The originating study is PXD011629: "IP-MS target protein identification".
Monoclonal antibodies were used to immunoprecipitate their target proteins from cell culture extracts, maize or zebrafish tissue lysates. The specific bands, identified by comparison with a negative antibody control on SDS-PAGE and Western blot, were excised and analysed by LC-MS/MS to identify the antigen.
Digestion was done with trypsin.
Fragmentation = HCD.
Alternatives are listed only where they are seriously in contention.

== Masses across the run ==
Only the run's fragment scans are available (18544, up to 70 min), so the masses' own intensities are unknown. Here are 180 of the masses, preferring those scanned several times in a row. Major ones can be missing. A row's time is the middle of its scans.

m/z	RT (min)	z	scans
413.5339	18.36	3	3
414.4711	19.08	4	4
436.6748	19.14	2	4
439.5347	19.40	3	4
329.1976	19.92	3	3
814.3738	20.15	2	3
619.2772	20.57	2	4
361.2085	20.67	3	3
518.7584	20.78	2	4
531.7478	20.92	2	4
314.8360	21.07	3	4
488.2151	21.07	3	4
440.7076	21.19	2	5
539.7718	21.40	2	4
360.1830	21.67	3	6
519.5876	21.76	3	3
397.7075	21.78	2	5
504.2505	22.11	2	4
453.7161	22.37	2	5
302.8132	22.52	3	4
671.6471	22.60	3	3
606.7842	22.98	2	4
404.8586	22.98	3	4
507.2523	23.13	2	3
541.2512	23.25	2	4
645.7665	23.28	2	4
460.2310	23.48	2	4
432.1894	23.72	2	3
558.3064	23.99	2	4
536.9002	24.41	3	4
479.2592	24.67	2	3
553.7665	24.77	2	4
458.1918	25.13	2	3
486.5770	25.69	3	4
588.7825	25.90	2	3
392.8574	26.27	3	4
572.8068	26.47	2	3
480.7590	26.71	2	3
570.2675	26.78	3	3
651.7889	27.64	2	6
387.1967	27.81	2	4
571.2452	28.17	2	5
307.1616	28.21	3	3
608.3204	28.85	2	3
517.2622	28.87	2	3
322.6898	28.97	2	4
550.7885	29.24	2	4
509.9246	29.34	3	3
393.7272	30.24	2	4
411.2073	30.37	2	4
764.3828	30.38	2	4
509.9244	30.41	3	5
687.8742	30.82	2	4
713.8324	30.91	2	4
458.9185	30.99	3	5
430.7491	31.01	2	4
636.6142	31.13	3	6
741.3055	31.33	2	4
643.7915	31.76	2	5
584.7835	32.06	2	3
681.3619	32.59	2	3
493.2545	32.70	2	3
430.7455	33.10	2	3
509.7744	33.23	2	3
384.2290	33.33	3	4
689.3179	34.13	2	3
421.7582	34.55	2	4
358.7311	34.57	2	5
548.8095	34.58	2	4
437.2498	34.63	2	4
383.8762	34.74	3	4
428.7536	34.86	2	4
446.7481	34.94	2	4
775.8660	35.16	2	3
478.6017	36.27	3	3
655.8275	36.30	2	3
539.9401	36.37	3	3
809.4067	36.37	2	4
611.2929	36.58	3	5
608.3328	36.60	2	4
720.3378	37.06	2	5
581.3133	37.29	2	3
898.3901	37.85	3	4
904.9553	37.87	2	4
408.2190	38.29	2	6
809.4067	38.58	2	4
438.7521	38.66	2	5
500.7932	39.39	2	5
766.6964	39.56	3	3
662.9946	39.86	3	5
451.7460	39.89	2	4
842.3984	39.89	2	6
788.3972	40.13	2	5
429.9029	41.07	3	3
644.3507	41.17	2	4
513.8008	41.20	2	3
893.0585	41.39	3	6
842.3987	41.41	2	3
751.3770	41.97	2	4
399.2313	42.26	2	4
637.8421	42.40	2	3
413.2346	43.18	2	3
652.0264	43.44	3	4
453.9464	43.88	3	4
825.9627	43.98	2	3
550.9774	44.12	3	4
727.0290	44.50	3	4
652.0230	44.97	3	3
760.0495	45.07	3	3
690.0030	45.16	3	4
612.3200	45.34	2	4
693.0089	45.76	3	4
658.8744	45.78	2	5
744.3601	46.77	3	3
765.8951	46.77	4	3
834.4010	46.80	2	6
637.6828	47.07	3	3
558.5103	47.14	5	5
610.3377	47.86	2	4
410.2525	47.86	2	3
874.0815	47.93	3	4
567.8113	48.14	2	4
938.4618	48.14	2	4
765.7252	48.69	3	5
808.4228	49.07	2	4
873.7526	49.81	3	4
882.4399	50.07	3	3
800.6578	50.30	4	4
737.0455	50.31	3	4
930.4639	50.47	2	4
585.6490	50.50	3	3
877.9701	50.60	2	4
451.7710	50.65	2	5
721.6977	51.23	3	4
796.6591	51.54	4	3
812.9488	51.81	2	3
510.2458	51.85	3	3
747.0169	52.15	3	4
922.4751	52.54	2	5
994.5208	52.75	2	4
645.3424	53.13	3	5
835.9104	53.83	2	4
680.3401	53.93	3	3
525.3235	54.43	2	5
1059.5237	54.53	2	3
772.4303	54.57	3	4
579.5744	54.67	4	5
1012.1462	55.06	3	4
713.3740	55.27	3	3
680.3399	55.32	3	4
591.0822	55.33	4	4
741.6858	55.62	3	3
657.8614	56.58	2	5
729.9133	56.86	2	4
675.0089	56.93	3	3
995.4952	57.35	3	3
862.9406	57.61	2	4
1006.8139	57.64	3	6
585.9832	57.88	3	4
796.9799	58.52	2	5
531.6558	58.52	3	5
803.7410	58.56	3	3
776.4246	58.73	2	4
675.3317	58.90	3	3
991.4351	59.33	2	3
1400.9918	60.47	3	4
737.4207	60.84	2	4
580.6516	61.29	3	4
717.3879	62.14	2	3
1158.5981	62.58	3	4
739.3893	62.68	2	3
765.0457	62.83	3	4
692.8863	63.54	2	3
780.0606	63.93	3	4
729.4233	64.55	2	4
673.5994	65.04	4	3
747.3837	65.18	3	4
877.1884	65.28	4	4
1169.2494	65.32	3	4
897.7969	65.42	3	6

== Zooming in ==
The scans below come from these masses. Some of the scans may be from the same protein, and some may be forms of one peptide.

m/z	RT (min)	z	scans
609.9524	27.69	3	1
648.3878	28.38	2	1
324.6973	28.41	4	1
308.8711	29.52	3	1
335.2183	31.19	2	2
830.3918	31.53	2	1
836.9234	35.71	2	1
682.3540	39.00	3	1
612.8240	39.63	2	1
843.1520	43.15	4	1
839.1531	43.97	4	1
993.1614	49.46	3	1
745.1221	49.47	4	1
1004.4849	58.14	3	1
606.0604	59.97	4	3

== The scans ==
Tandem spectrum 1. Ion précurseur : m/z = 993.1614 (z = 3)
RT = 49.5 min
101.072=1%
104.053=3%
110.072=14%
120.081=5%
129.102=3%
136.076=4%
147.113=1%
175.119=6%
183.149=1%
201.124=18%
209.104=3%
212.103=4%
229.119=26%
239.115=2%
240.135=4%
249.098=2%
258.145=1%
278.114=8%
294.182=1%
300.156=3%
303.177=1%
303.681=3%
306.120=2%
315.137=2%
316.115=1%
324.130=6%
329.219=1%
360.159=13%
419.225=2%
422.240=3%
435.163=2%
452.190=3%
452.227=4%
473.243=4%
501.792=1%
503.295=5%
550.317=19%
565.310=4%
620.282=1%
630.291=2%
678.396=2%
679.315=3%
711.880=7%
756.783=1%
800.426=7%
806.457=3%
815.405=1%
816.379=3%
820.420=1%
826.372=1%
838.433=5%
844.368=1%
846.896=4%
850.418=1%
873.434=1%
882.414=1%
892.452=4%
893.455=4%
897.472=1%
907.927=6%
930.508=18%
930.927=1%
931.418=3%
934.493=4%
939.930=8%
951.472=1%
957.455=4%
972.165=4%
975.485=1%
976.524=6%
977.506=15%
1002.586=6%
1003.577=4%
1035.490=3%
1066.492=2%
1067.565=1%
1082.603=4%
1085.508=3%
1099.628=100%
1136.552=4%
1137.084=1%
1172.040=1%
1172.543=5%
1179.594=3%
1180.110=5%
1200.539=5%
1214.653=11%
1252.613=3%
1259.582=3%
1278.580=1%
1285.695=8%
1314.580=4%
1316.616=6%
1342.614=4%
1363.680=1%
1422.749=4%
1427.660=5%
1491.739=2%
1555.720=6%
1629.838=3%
Peptide matches:
* DLMLM[Oxidation]SHLQDNIQHADPPVQILYNR (0.99)
From: Eukaryotic translation initiation factor 3 subunit C (EIF3C, Q99613, Homo sapiens) (or a close relative)
Fragment ions:
- 175.119: y1 +R
- 452.227: y3 +YN
- 565.310: y4 +L
- 678.396: y5 +I
- 806.457: y6 +Q
- 501.792: y8++ +PV
- 1099.628: y9 +P
- 550.317: y9++
- 1214.653: y10 +D
- 1285.695: y11 +A
- 1422.749: y12 +H
- 711.880: y12++
- 1067.565: y18++
- 1179.594: y20++ +SH
- 229.119: b2 +DL
- 360.159: b3 +M
- 473.243: b4 +L
- 620.282: b5 +M[Oxidation]
- 844.368: b7 +SH
- 957.455: b8 +L
- 1085.508: b9 +Q
- 1200.539: b10 +D
- 1314.580: b11 +N
- 1427.660: b12 +I
- 1555.720: b13 +Q
- 846.896: b14++ +H
- 882.414: b15++ +A
- 939.930: b16++ +D
- 1082.603: y9-NH3
- 893.455: b8-CH4SO
- 930.927: b16-H2O++
- 931.418: b16-NH3++
- 201.124: a2
- 816.379: a7
- 1172.543: a10
- 209.104: internal HA
- 278.114: internal YN
- 294.182: internal PPV
- 324.130: internal HAD
- 422.240: internal PPVQ
- 452.190: internal QHAD
- 101.072: immonium Q
- 104.053: immonium M
- 110.072: immonium H
- 136.076: immonium Y

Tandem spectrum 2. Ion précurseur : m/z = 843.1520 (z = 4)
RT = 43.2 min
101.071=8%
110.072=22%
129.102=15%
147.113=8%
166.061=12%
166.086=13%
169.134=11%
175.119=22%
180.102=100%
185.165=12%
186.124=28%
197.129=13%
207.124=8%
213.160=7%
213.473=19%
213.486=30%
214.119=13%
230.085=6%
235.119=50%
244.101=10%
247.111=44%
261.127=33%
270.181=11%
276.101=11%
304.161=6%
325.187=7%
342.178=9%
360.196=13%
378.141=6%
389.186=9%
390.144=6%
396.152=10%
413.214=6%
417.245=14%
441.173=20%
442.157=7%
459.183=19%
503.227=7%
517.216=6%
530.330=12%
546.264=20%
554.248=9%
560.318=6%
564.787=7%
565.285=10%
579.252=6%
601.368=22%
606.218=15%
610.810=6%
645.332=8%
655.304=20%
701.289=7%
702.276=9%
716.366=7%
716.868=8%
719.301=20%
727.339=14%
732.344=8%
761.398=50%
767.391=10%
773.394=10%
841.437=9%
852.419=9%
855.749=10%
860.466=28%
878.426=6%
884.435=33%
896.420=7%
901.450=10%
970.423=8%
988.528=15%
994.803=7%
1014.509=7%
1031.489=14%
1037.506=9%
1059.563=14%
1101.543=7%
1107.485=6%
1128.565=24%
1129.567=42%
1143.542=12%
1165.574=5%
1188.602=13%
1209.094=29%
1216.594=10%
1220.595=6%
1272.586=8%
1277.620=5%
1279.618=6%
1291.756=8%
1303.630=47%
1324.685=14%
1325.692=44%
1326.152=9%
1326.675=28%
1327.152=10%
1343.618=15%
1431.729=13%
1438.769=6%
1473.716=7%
Peptide matches:
* IM[Oxidation]QNTDPHSQEYVEHLKDEAQVC[Carbamidomethyl]AIIER (0.99)
From: Eukaryotic translation initiation factor 3 subunit C (EIF3C, Q99613, Homo sapiens) (or a close relative)
Fragment ions:
- 175.119: y1 +R
- 304.161: y2 +E
- 417.245: y3 +I
- 530.330: y4 +I
- 601.368: y5 +A
- 761.398: y6 +C[Carbamidomethyl]
- 860.466: y7 +V
- 988.528: y8 +Q
- 1059.563: y9 +A
- 1188.602: y10 +E
- 1303.630: y11 +D
- 1431.729: y12 +K
- 716.366: y12++
- 841.437: y14++ +HL
- 1101.543: y18++
- 1165.574: y19++ +Q
- 1209.094: y20++ +S
- 1277.620: y21++ +H
- 1326.152: y22++ +P
- 884.435: y22+++
- 261.127: b2 +IM[Oxidation]
- 389.186: b3 +Q
- 503.227: b4 +N
- 719.301: b6 +TD
- 197.129: b2-CH4SO
- 325.187: b3-CH4SO
- 655.304: b6-CH4SO
- 701.289: b6-H2O
- 702.276: b6-NH3
- 390.144: internal M[Oxidation]QN
- 459.183: internal QNTD
- 579.252: internal PHSQE
- 101.071: immonium Q
- 110.072: immonium H
- 716.868: y12++ isotope
Likely interfering peptide: VM[Oxidation]IPVPAGVEDGQTVR [z=2] - b2 247.111, b3 360.196, y5 560.318, y11 1128.565, y13 1324.685

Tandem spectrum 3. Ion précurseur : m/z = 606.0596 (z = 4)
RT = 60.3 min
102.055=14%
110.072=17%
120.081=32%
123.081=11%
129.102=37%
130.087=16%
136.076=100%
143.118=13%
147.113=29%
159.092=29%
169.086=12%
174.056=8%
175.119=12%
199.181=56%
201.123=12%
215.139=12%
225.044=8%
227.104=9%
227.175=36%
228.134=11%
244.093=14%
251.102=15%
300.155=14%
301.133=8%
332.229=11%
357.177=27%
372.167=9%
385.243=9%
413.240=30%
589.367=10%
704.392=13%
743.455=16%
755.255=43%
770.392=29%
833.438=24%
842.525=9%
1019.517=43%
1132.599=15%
Peptide matches:
* ILADLEDYLNELWEDKEGKK (0.99)
From: Eukaryotic translation initiation factor 3 subunit C (EIF3C, Q99613, Homo sapiens) (or a close relative)
Fragment ions:
- 147.113: y1 +K
- 332.229: y3 +GK
- 589.367: y5 +KE
- 704.392: y6 +D
- 833.438: y7 +E
- 1019.517: y8 +W
- 1132.599: y9 +L
- 227.175: b2 +IL
- 413.240: b4 +AD
- 770.392: b7 +LED
- 129.102: y1-H2O
- 130.087: y1-NH3
- 199.181: a2
- 385.243: a4
- 228.134: internal LN
- 244.093: internal NE
- 300.155: internal LAD
- 357.177: internal LNE
- 102.055: immonium E
- 136.076: immonium Y
- 159.092: immonium W

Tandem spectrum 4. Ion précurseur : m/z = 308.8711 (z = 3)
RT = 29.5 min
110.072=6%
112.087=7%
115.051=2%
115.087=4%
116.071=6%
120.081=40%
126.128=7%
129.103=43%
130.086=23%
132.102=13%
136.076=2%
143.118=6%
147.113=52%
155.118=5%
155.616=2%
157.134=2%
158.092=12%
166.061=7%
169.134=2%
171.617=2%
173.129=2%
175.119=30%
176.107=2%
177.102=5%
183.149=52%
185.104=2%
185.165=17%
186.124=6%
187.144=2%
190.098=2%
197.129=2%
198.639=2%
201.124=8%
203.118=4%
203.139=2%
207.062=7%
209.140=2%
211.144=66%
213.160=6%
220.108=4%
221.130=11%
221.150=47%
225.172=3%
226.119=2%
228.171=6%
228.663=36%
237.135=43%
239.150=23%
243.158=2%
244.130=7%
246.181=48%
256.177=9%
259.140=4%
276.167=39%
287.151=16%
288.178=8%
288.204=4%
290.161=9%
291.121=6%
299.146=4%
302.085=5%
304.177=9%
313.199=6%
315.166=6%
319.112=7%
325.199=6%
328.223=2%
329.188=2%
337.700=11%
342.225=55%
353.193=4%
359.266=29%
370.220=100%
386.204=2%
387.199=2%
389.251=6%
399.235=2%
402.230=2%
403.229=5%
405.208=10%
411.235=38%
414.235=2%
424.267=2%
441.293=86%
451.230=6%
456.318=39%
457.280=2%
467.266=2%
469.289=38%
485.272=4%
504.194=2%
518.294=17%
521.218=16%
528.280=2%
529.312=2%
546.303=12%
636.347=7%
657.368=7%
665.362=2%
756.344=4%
Peptide matches:
* VRGGVPLVK (0.99)
From: Eukaryotic translation initiation factor 3 subunit C (EIF3C, Q99613, Homo sapiens) (or a close relative)
Fragment ions:
- 147.113: y1 +K
- 246.181: y2 +V
- 359.266: y3 +L
- 456.318: y4 +P
- 228.663: y4++
- 256.177: b2 +VR
- 313.199: b3 +G
- 370.220: b4 +G
- 469.289: b5 +V
- 129.103: y1-H2O
- 130.086: y1-NH3
- 228.171: y2-H2O
- 239.150: b2-NH3
- 120.081: b2-NH3++
- 353.193: b4-NH3
- 177.102: b4-NH3++
- 342.225: a4
- 441.293: a5
- 112.087: immonium R-NH3

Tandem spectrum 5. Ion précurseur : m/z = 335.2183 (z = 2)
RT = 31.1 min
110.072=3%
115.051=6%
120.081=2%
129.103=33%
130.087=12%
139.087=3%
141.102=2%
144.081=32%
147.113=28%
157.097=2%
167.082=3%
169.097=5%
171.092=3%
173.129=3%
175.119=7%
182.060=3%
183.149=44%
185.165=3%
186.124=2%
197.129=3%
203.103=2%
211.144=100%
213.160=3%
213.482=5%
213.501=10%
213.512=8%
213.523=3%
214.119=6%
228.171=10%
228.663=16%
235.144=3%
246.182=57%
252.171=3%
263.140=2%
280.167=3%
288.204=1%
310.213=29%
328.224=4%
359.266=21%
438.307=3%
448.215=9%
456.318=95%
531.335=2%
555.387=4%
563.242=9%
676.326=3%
Compared with scan 4, the neutral mass is about 255.17 Da lighter. The peaks in common include scan 4's y1, y2, y3, y4 and y4++. Moved by the same mass: scan 4's b4 to 115.051 (b2 here), b5 to 214.119 (b3 here).
Peptide matches:
* GGVPLVK (0.99)
From: Eukaryotic translation initiation factor 3 subunit C (EIF3C, Q99613, Homo sapiens) (or a close relative)
Fragment ions:
- 147.113: y1 +K
- 246.182: y2 +V
- 359.266: y3 +L
- 456.318: y4 +P
- 228.663: y4++
- 555.387: y5 +V
- 115.051: b2 +GG
- 214.119: b3 +V
- 129.103: y1-H2O
- 130.087: y1-NH3
- 228.171: y2-H2O
- 438.307: y4-H2O
- 186.124: a3
- 157.097: internal GV
- 183.149: internal PL-CO
- 185.165: internal LV-CO
- 197.129: internal VP
- 211.144: internal PL
- 213.160: internal LV
- 310.213: internal VPL

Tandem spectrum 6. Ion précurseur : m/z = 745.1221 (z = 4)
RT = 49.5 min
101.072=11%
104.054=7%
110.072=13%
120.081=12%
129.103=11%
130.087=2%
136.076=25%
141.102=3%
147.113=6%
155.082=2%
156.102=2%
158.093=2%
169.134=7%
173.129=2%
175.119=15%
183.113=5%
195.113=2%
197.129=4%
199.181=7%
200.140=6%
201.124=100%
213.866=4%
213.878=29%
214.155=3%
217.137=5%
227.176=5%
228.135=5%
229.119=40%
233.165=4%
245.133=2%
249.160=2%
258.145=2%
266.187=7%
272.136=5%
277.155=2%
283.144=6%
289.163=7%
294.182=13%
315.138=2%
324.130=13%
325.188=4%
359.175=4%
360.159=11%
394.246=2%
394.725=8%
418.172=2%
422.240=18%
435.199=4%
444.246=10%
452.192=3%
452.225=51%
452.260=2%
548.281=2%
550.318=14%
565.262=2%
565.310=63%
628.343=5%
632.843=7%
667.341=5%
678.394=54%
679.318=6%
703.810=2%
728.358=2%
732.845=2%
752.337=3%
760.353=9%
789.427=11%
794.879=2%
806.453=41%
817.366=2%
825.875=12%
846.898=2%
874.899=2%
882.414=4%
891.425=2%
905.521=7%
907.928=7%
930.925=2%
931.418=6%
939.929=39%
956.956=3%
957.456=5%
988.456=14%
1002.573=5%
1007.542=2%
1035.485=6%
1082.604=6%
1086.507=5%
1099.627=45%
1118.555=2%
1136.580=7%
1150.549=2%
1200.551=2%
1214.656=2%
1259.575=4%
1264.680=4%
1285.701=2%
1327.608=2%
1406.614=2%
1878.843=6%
The same neutral mass as scan 1, at another charge and at about the same time. Recurring here: scan 1's y3, y4, y5, y6, y9, y9++, y10 and y11.
Peptide matches:
* DLMLM[Oxidation]SHLQDNIQHADPPVQILYNR (0.98)
From: Eukaryotic translation initiation factor 3 subunit C (EIF3C, Q99613, Homo sapiens) (or a close relative)
Fragment ions:
- 175.119: y1 +R
- 289.163: y2 +N
- 452.225: y3 +Y
- 565.310: y4 +L
- 678.394: y5 +I
- 806.453: y6 +Q
- 905.521: y7 +V
- 1002.573: y8 +P
- 1099.627: y9 +P
- 550.318: y9++
- 1214.656: y10 +D
- 1285.701: y11 +A
- 229.119: b2 +DL
- 360.159: b3 +M
- 957.456: b8
- 1200.551: b10 +QD
- 846.898: b14++
- 882.414: b15++ +A
- 1878.843: b16 +D
- 939.929: b16++
- 988.456: b17++ +P
- 1086.507: b19++ +PV
- 1150.549: b20++ +Q
- 158.093: y1-NH3
- 272.136: y2-NH3
- 435.199: y3-NH3
- 548.281: y4-NH3
- 789.427: y6-NH3
- 1082.604: y9-NH3
- 930.925: b16-H2O++
- 931.418: b16-NH3++
- 201.124: a2
- 169.134: internal PV-CO
- 195.113: internal PP
- 197.129: internal PV
- 199.181: internal IL-CO
- 200.140: internal NI-CO
- 217.137: internal LM-CO
- 227.176: internal IL
- 228.135: internal NI
- 245.133: internal LM
- 249.160: internal LY-CO
- 277.155: internal LY
- 294.182: internal PPV
- 324.130: internal HAD
- 325.188: internal PVQ
- 422.240: internal PPVQ
- 452.192: internal QHAD
- 101.072: immonium Q
- 104.054: immonium M
- 110.072: immonium H
- 136.076: immonium Y

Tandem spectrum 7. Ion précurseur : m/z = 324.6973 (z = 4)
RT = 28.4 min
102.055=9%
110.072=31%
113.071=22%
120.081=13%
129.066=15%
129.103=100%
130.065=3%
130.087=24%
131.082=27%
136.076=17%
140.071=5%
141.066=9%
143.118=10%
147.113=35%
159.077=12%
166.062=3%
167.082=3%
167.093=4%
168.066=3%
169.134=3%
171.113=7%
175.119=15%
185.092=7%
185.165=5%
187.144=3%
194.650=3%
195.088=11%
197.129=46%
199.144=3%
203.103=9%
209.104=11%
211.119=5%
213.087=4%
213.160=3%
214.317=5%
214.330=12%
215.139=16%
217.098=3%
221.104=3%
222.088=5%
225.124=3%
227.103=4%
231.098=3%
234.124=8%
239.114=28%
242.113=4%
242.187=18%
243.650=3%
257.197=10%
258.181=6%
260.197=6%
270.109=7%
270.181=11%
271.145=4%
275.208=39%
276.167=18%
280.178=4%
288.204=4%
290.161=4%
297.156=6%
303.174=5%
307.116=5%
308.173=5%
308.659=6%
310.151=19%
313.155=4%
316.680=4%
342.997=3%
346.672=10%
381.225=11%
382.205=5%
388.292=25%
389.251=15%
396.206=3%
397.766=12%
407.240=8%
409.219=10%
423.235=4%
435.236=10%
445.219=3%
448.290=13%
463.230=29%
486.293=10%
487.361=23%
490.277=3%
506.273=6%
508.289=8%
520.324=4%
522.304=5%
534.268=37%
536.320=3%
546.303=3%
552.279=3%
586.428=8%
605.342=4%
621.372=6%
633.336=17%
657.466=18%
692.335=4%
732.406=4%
Peptide matches:
* GTEITHAVVIKK (0.99)
From: Eukaryotic translation initiation factor 3 subunit C (EIF3C, Q99613, Homo sapiens) (or a close relative)
Fragment ions:
- 147.113: y1 +K
- 275.208: y2 +K
- 388.292: y3 +I
- 194.650: y3++
- 487.361: y4 +V
- 586.428: y5 +V
- 657.466: y6 +A
- 397.766: y7++ +H
- 448.290: y8++ +T
- 159.077: b2 +GT
- 129.103: y1-H2O
- 130.087: y1-NH3
- 257.197: y2-H2O
- 258.181: y2-NH3
- 389.251: y7-NH3++
- 141.066: b2-H2O
- 270.109: b3-H2O
- 692.335: b7-H2O
- 346.672: b7-H2O++
- 396.206: b8-H2O++
- 131.082: a2
- 270.181: internal AVV
- 308.173: internal HAV
- 310.151: internal THA
- 407.240: internal HAVV
- 409.219: internal THAV
- 423.235: internal ITHA
- 102.055: immonium E
- 110.072: immonium H

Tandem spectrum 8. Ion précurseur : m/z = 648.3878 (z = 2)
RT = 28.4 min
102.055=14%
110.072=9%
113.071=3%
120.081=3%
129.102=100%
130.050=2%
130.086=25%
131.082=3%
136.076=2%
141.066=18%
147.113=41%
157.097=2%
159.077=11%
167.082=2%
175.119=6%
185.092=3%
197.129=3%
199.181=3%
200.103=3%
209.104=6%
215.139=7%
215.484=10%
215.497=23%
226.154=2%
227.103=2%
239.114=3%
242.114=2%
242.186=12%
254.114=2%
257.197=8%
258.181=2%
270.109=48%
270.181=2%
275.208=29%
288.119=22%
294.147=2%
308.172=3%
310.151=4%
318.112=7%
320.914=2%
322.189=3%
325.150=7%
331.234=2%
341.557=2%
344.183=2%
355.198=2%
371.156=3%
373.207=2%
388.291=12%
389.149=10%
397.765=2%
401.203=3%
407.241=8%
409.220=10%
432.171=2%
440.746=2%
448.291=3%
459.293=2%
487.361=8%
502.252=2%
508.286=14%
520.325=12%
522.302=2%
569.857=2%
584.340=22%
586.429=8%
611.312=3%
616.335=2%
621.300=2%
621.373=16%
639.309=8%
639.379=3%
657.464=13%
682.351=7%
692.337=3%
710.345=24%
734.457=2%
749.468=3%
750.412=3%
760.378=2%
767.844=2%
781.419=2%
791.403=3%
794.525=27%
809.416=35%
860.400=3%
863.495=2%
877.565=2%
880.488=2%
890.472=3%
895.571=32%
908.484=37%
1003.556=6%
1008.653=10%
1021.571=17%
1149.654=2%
Same neutral mass as scan 7, in a different charge state and at about the same time. Shared peaks include that scan's y1, y2, y3, y4, y5, y6, y7++ and y8++.
Peptide matches:
* GTEITHAVVIKK (0.99)
From: Eukaryotic translation initiation factor 3 subunit C (EIF3C, Q99613, Homo sapiens) (or a close relative)
Fragment ions:
- 147.113: y1 +K
- 275.208: y2 +K
- 388.291: y3 +I
- 487.361: y4 +V
- 586.429: y5 +V
- 657.464: y6 +A
- 794.525: y7 +H
- 397.765: y7++
- 895.571: y8 +T
- 448.291: y8++
- 1008.653: y9 +I
- 159.077: b2 +GT
- 288.119: b3 +E
- 401.203: b4 +I
- 502.252: b5 +T
- 639.309: b6 +H
- 710.345: b7 +A
- 809.416: b8 +V
- 908.484: b9 +V
- 1021.571: b10 +I
- 1149.654: b11 +K
- 129.102: y1-H2O
- 130.086: y1-NH3
- 257.197: y2-H2O
- 258.181: y2-NH3
- 877.565: y8-H2O
- 141.066: b2-H2O
- 270.109: b3-H2O
- 621.300: b6-H2O
- 692.337: b7-H2O
- 791.403: b8-H2O
- 890.472: b9-H2O
- 1003.556: b10-H2O
- 131.082: a2
- 373.207: a4
- 611.312: a6
- 682.351: a7
- 781.419: a8
- 880.488: a9
- 639.379: p-H2O++
- 197.129: internal IT-H2O
- 209.104: internal HA
- 215.139: internal IT
- 239.114: internal TH
- 242.186: internal IK
- 270.181: internal AVV
- 308.172: internal HAV
- 310.151: internal THA
- 344.183: internal TEI
- 407.241: internal HAVV
- 409.220: internal THAV
- 102.055: immonium E
- 110.072: immonium H

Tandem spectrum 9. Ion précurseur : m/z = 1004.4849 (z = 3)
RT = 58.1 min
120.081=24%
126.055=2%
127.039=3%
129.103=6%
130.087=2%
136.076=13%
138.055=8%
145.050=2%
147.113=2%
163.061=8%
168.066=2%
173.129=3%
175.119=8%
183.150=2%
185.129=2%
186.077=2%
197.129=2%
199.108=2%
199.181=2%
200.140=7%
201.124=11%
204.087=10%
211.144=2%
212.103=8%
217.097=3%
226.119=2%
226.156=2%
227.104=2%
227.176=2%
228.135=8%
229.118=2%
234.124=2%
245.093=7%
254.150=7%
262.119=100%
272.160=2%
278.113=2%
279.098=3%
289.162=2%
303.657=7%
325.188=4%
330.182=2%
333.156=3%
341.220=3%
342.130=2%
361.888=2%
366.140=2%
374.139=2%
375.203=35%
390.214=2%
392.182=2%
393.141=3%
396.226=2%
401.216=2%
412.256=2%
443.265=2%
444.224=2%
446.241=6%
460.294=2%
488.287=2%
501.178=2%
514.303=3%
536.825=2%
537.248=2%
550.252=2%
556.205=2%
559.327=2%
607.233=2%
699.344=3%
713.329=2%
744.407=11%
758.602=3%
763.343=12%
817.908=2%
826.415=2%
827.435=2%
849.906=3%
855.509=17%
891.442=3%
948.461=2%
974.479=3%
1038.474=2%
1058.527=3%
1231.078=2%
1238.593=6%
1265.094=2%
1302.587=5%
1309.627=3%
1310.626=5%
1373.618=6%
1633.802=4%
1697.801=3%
Peptide matches:
* FNIIASLYDYNPNLATYM[Oxidation]KPEM[Oxidation]WGK (0.99)
From: Eukaryotic translation initiation factor 3 subunit C (EIF3C, Q99613, Homo sapiens) (or a close relative)
Fragment ions:
- 147.113: y1 +K
- 390.214: y3 +WG
- 537.248: y4 +M[Oxidation]
- 763.343: y6 +PE
- 891.442: y7 +K
- 1038.474: y8 +M[Oxidation]
- 1302.587: y10 +TY
- 1373.618: y11 +A
- 1697.801: y14 +PNL
- 262.119: b2 +FN
- 375.203: b3 +I
- 488.287: b4 +I
- 559.327: b5 +A
- 129.103: y1-H2O
- 130.087: y1-NH3
- 699.344: y6-CH4SO
- 974.479: y8-CH4SO
- 1238.593: y10-CH4SO
- 1309.627: y11-CH4SO
- 1633.802: y14-CH4SO
- 245.093: b2-NH3
- 234.124: a2
- 460.294: a4
- 173.129: internal SL-CO
- 185.129: internal IA
- 199.108: internal PE-CO
- 199.181: internal II-CO
- 200.140: internal NI-CO
- 201.124: internal SL
- 212.103: internal NP
- 226.156: internal KP
- 227.104: internal PE
- 227.176: internal II
- 228.135: internal NI
- 254.150: internal IAS-H2O
- 272.160: internal IAS
- 278.113: internal YN
- 279.098: internal YD
- 325.188: internal PNL
- 341.220: internal NII
- 374.139: internal PEM[Oxidation]
- 392.182: internal LYD
- 393.141: internal DYN
- 396.226: internal PNLA
- 412.256: internal NIIA
- 556.205: internal YDYN
- 120.081: immonium F
- 136.076: immonium Y

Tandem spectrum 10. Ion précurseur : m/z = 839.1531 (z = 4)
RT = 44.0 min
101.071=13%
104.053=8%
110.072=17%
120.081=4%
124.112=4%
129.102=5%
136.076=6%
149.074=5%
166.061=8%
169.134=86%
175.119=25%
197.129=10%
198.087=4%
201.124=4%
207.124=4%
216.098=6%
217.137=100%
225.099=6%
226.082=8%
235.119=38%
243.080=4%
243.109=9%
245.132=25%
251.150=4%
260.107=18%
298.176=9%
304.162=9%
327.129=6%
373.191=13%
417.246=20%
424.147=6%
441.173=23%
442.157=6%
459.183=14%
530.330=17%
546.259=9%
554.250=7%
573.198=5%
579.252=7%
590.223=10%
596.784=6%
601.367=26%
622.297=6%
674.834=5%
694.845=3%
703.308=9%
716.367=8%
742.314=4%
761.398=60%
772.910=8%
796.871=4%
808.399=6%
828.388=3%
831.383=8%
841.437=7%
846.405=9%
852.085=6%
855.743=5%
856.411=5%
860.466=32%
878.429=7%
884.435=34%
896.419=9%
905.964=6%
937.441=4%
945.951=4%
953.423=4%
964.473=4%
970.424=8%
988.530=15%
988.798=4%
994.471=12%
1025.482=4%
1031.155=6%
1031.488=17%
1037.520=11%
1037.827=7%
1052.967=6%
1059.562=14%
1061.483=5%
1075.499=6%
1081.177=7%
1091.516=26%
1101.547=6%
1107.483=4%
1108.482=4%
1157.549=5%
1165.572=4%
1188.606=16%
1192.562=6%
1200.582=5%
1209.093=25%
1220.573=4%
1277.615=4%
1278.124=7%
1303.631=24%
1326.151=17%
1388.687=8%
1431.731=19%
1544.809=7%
Relative to scan 2, the neutral mass is about 16.00 Da lighter. Recurring here: scan 2's y12++, y14++, y18++, y19++, y20++, y21++, y22++ and y22+++. Moved by the same mass: scan 2's b2 to 245.132, b3 to 373.191, b6 to 703.308.
Peptide matches:
* IMQNTDPHSQEYVEHLKDEAQVC[Carbamidomethyl]AIIER (0.99)
From: Eukaryotic translation initiation factor 3 subunit C (EIF3C, Q99613, Homo sapiens) (or a close relative)
Fragment ions:
- 175.119: y1 +R
- 304.162: y2 +E
- 417.246: y3 +I
- 530.330: y4 +I
- 601.367: y5 +A
- 761.398: y6 +C[Carbamidomethyl]
- 860.466: y7 +V
- 988.530: y8 +Q
- 1059.562: y9 +A
- 1188.606: y10 +E
- 1303.631: y11 +D
- 1431.731: y12 +K
- 716.367: y12++
- 1544.809: y13 +L
- 772.910: y13++
- 841.437: y14++ +H
- 905.964: y15++ +E
- 1101.547: y18++ +EYV
- 1165.572: y19++ +Q
- 1209.093: y20++ +S
- 1277.615: y21++ +H
- 852.085: y21+++
- 1326.151: y22++ +P
- 884.435: y22+++
- 994.471: y25+++ +NTD
- 245.132: b2 +IM
- 373.191: b3 +Q
- 703.308: b6 +NTD
- 1200.582: y20-NH3++
- 953.423: b16-NH3++
- 217.137: a2
- 198.087: internal NT-H2O
- 207.124: internal PH-CO
- 216.098: internal NT
- 225.099: internal HS
- 235.119: internal PH
- 243.109: internal QN
- 251.150: internal HL
- 260.107: internal MQ
- 459.183: internal QNTD
- 579.252: internal PHSQE
- 742.314: internal PHSQEY
- 101.071: immonium Q
- 104.053: immonium M
- 110.072: immonium H
- 136.076: immonium Y
- 1278.124: y21++ isotope

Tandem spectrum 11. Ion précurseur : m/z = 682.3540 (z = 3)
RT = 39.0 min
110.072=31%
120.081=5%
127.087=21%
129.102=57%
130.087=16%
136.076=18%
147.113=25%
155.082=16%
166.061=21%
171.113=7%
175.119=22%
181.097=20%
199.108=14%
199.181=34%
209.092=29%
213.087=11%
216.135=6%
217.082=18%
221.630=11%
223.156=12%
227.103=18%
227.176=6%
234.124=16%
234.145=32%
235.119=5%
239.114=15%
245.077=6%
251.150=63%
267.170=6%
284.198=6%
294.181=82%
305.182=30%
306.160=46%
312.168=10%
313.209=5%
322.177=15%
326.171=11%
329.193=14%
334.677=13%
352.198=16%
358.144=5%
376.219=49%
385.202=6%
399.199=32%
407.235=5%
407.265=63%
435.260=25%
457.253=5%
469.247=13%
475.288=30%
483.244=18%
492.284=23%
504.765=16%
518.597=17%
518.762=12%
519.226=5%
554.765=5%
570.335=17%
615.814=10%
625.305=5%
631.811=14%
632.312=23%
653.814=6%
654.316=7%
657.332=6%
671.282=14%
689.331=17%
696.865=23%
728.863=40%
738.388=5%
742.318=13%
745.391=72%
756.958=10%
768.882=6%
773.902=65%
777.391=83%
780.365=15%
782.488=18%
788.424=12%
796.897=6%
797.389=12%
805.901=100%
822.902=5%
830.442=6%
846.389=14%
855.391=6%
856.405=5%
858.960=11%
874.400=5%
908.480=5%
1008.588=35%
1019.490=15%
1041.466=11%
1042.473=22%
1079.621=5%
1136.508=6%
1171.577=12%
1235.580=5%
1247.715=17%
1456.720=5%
Peptide matches:
* [Gln->pyro-Glu]-QPLLGPPESM[Oxidation]REHVVAASK (0.99)
From: Eukaryotic translation initiation factor 3 subunit C (EIF3C, Q99613, Homo sapiens) (or a close relative)
Fragment ions:
- 147.113: y1 +K
- 234.145: y2 +S
- 305.182: y3 +A
- 376.219: y4 +A
- 475.288: y5 +V
- 615.814: y11++
- 1456.720: y13 +PE
- 728.863: y13++
- 777.391: y14++ +P
- 805.901: y15++ +G
- 209.092: b2 +[Gln->pyro-Glu]-QP
- 322.177: b3 +L
- 435.260: b4 +L
- 492.284: b5 +G
- 129.102: y1-H2O
- 130.087: y1-NH3
- 216.135: y2-H2O
- 696.865: y13-CH4SO++
- 745.391: y14-CH4SO++
- 768.882: y14-NH3++
- 773.902: y15-CH4SO++
- 796.897: y15-H2O++
- 797.389: y15-NH3++
- 181.097: a2
- 294.181: a3
- 407.265: a4
- 284.198: internal LLG
- 110.072: immonium H
Likely interfering peptide: RREPEEPAAPEVLLQPGR [z=3] - y1 175.119, b2 313.209, y3 329.193, y4 457.253, y5 570.335, y7 782.488, y9 1008.588, y10 1079.621, y12 1247.715

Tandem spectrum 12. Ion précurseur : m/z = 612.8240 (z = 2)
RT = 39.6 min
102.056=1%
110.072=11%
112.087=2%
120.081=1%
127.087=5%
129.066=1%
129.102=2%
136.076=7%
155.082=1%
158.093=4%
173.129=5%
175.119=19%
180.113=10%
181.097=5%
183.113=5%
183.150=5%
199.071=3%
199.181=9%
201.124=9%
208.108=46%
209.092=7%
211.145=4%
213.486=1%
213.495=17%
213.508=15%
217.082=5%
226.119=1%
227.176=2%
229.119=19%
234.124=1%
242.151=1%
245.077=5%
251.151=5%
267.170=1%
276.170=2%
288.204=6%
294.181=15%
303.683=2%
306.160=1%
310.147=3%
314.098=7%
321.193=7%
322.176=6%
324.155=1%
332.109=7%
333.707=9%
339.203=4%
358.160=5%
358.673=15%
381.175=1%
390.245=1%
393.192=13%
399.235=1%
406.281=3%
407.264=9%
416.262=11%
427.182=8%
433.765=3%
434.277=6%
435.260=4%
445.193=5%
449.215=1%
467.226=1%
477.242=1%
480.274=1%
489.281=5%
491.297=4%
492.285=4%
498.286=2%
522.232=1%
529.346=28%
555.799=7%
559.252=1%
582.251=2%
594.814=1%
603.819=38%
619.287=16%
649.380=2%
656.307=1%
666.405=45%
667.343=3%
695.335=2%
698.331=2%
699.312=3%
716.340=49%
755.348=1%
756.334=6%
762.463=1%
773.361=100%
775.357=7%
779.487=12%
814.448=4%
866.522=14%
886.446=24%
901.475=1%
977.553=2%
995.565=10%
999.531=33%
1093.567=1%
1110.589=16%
Peptide matches:
* QPLLGPPESMR (0.99)
From: Eukaryotic translation initiation factor 3 subunit C (EIF3C, Q99613, Homo sapiens) (or a close relative)
Fragment ions:
- 175.119: y1 +R
- 306.160: y2 +M
- 393.192: y3 +S
- 522.232: y4 +E
- 619.287: y5 +P
- 310.147: y5++
- 716.340: y6 +P
- 358.673: y6++
- 773.361: y7 +G
- 886.446: y8 +L
- 999.531: y9 +L
- 226.119: b2 +QP
- 339.203: b3 +L
- 158.093: y1-NH3
- 698.331: y6-H2O
- 699.312: y6-NH3
- 755.348: y7-H2O
- 756.334: y7-NH3
- 208.108: b2-H2O
- 209.092: b2-NH3
- 321.193: b3-H2O
- 322.176: b3-NH3
- 434.277: b4-H2O
- 435.260: b4-NH3
- 491.297: b5-H2O
- 492.285: b5-NH3
- 814.448: b8-H2O
- 901.475: b9-H2O
- 603.819: p-H2O++
- 127.087: internal GP-CO
- 155.082: internal GP
- 183.150: internal PL-CO
- 199.071: internal ES-H2O
- 199.181: internal LL-CO
- 211.145: internal PL
- 217.082: internal ES
- 227.176: internal LL
- 324.155: internal PPE
- 381.175: internal GPPE
- 102.056: immonium E
- 112.087: immonium R-NH3
Likely interfering peptide: IDESIHLQLR [z=2] - b2 229.119, y2 288.204, b3 358.160, y3 416.262, b4 445.193, y4 529.346, y5 666.405, b6 695.335, y6 779.487, y7 866.522, y8 995.565, y9 1110.589

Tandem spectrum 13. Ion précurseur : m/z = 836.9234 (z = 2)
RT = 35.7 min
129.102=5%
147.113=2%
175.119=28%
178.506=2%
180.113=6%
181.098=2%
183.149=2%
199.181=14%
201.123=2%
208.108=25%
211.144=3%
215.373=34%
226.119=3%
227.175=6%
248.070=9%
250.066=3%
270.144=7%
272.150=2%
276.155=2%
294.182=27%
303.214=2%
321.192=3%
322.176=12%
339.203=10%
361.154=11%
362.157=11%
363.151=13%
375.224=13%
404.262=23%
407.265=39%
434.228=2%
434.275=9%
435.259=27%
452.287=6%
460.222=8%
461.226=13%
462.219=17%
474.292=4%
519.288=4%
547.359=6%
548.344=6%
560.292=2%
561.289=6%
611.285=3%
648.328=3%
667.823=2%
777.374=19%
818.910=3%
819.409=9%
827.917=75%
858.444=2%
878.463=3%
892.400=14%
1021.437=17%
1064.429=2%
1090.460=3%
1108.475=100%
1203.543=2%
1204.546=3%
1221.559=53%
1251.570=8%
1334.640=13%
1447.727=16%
Peptide matches:
* QPLLLSEDEEDTKR (0.99)
From: Eukaryotic translation initiation factor 3 subunit C (EIF3C, Q99613, Homo sapiens) (or a close relative)
Fragment ions:
- 175.119: y1 +R
- 303.214: y2 +K
- 404.262: y3 +T
- 519.288: y4 +D
- 648.328: y5 +E
- 777.374: y6 +E
- 892.400: y7 +D
- 1021.437: y8 +E
- 1108.475: y9 +S
- 1221.559: y10 +L
- 611.285: y10++
- 1334.640: y11 +L
- 667.823: y11++
- 1447.727: y12 +L
- 226.119: b2 +QP
- 339.203: b3 +L
- 452.287: b4 +L
- 1090.460: y9-H2O
- 1203.543: y10-H2O
- 208.108: b2-H2O
- 321.192: b3-H2O
- 322.176: b3-NH3
- 434.275: b4-H2O
- 435.259: b4-NH3
- 547.359: b5-H2O
- 548.344: b5-NH3
- 878.463: b8-H2O
- 1251.570: b11-H2O
- 827.917: p-H2O++
- 183.149: internal PL-CO
- 199.181: internal LL-CO
- 201.123: internal LS
- 211.144: internal PL
- 227.175: internal LL
- 1204.546: y10-H2O isotope

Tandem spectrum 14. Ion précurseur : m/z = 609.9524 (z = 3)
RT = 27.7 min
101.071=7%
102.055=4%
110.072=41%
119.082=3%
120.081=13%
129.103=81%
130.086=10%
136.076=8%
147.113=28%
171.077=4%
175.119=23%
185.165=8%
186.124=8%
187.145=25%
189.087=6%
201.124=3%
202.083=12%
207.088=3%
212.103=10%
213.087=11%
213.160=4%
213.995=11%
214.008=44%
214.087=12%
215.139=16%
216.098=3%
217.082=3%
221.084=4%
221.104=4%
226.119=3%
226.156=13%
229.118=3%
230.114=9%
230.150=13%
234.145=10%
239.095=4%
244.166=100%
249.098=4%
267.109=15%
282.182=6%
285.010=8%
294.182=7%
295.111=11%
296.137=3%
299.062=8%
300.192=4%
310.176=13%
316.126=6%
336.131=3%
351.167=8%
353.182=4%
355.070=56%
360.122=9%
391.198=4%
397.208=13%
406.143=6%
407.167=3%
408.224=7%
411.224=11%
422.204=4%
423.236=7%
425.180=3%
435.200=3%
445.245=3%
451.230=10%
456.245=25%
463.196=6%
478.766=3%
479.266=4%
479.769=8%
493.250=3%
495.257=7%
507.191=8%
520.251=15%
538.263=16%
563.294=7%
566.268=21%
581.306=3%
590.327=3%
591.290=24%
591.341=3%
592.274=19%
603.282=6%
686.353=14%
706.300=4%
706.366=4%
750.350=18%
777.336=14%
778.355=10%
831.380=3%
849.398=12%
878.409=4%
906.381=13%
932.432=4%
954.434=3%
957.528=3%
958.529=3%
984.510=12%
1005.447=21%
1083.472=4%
Peptide matches:
* TKSESTSGATQFM[Oxidation]PDPK (0.99)
From: MICOS complex subunit MIC27 (APOOL, Q6UXV4, Homo sapiens)
Fragment ions:
- 147.113: y1 +K
- 244.166: y2 +P
- 456.245: y4 +PD
- 603.282: y5 +M[Oxidation]
- 750.350: y6 +F
- 878.409: y7 +Q
- 230.150: b2 +TK
- 778.355: b8
- 849.398: b9 +A
- 129.103: y1-H2O
- 130.086: y1-NH3
- 226.156: y2-H2O
- 686.353: y6-CH4SO
- 831.380: b9-H2O
- 932.432: b10-H2O
- 212.103: internal GAT-H2O
- 216.098: internal SGA
- 230.114: internal GAT
- 360.122: internal M[Oxidation]PD
- 507.191: internal FM[Oxidation]PD
- 101.071: immonium Q
- 102.055: immonium E
- 120.081: immonium F

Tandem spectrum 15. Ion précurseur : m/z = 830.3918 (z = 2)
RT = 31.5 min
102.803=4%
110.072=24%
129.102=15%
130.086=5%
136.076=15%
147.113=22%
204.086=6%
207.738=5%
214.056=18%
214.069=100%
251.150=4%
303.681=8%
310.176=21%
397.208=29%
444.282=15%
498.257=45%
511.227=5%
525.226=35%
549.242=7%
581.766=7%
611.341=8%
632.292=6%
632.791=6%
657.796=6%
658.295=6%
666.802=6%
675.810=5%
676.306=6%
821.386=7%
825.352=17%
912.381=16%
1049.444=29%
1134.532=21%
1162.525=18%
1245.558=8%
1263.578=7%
Peptide matches:
* YNRDFESHITSYK (0.99)
From: Eukaryotic translation initiation factor 3 subunit C (EIF3C, Q99613, Homo sapiens) (or a close relative)
Fragment ions:
- 147.113: y1 +K
- 310.176: y2 +Y
- 397.208: y3 +S
- 498.257: y4 +T
- 611.341: y5 +I
- 549.242: b4
- 825.352: b6 +FE
- 912.381: b7 +S
- 1049.444: b8 +H
- 525.226: b8++
- 1162.525: b9 +I
- 581.766: b9++
- 1263.578: b10 +T
- 632.292: b10++
- 675.810: b11++ +S
- 129.102: y1-H2O
- 130.086: y1-NH3
- 1245.558: b10-H2O
- 666.802: b11-H2O++
- 1134.532: a9
- 821.386: p-H2O++
- 251.150: internal HI
- 110.072: immonium H
- 136.076: immonium Y
- 632.791: b10++ isotope
- 676.306: b11++ isotope

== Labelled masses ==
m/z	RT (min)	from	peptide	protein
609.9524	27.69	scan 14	TKSESTSGATQFM[Oxidation]PDPK	APOOL
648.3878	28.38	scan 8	GTEITHAVVIKK	EIF3C (or a close relative)
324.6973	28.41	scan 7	GTEITHAVVIKK	EIF3C (or a close relative)
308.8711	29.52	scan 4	VRGGVPLVK	EIF3C (or a close relative)
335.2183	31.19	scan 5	GGVPLVK	EIF3C (or a close relative)
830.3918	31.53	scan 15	YNRDFESHITSYK	EIF3C (or a close relative)
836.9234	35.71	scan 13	QPLLLSEDEEDTKR	EIF3C (or a close relative)
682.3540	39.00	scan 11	[Gln->pyro-Glu]-QPLLGPPESM[Oxidation]REHVVAASK	EIF3C (or a close relative)
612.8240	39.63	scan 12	QPLLGPPESMR	EIF3C (or a close relative)
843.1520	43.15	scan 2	IM[Oxidation]QNTDPHSQEYVEHLKDEAQVC[Carbamidomethyl]AIIER	EIF3C (or a close relative)
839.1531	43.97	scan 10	IMQNTDPHSQEYVEHLKDEAQVC[Carbamidomethyl]AIIER	EIF3C (or a close relative)
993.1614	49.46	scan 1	DLMLM[Oxidation]SHLQDNIQHADPPVQILYNR	EIF3C (or a close relative)
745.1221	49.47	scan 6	DLMLM[Oxidation]SHLQDNIQHADPPVQILYNR	EIF3C (or a close relative)
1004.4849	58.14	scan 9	FNIIASLYDYNPNLATYM[Oxidation]KPEM[Oxidation]WGK	EIF3C (or a close relative)
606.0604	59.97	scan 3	ILADLEDYLNELWEDKEGKK	EIF3C (or a close relative)

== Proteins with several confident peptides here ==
- Scans 1, 2, 3, 4, 5, 6, 7, 8, 9, 10, 11, 12, 13 and 15: 11 peptides of Eukaryotic translation initiation factor 3 subunit C (EIF3C, Q99613, Homo sapiens). These scans cover residues 34-47, 109-128, 148-160, 304-312, 321-332, 376-400, 458-485, 587-611 and 724-742 of its 913 residues. Each could also come from a close relative.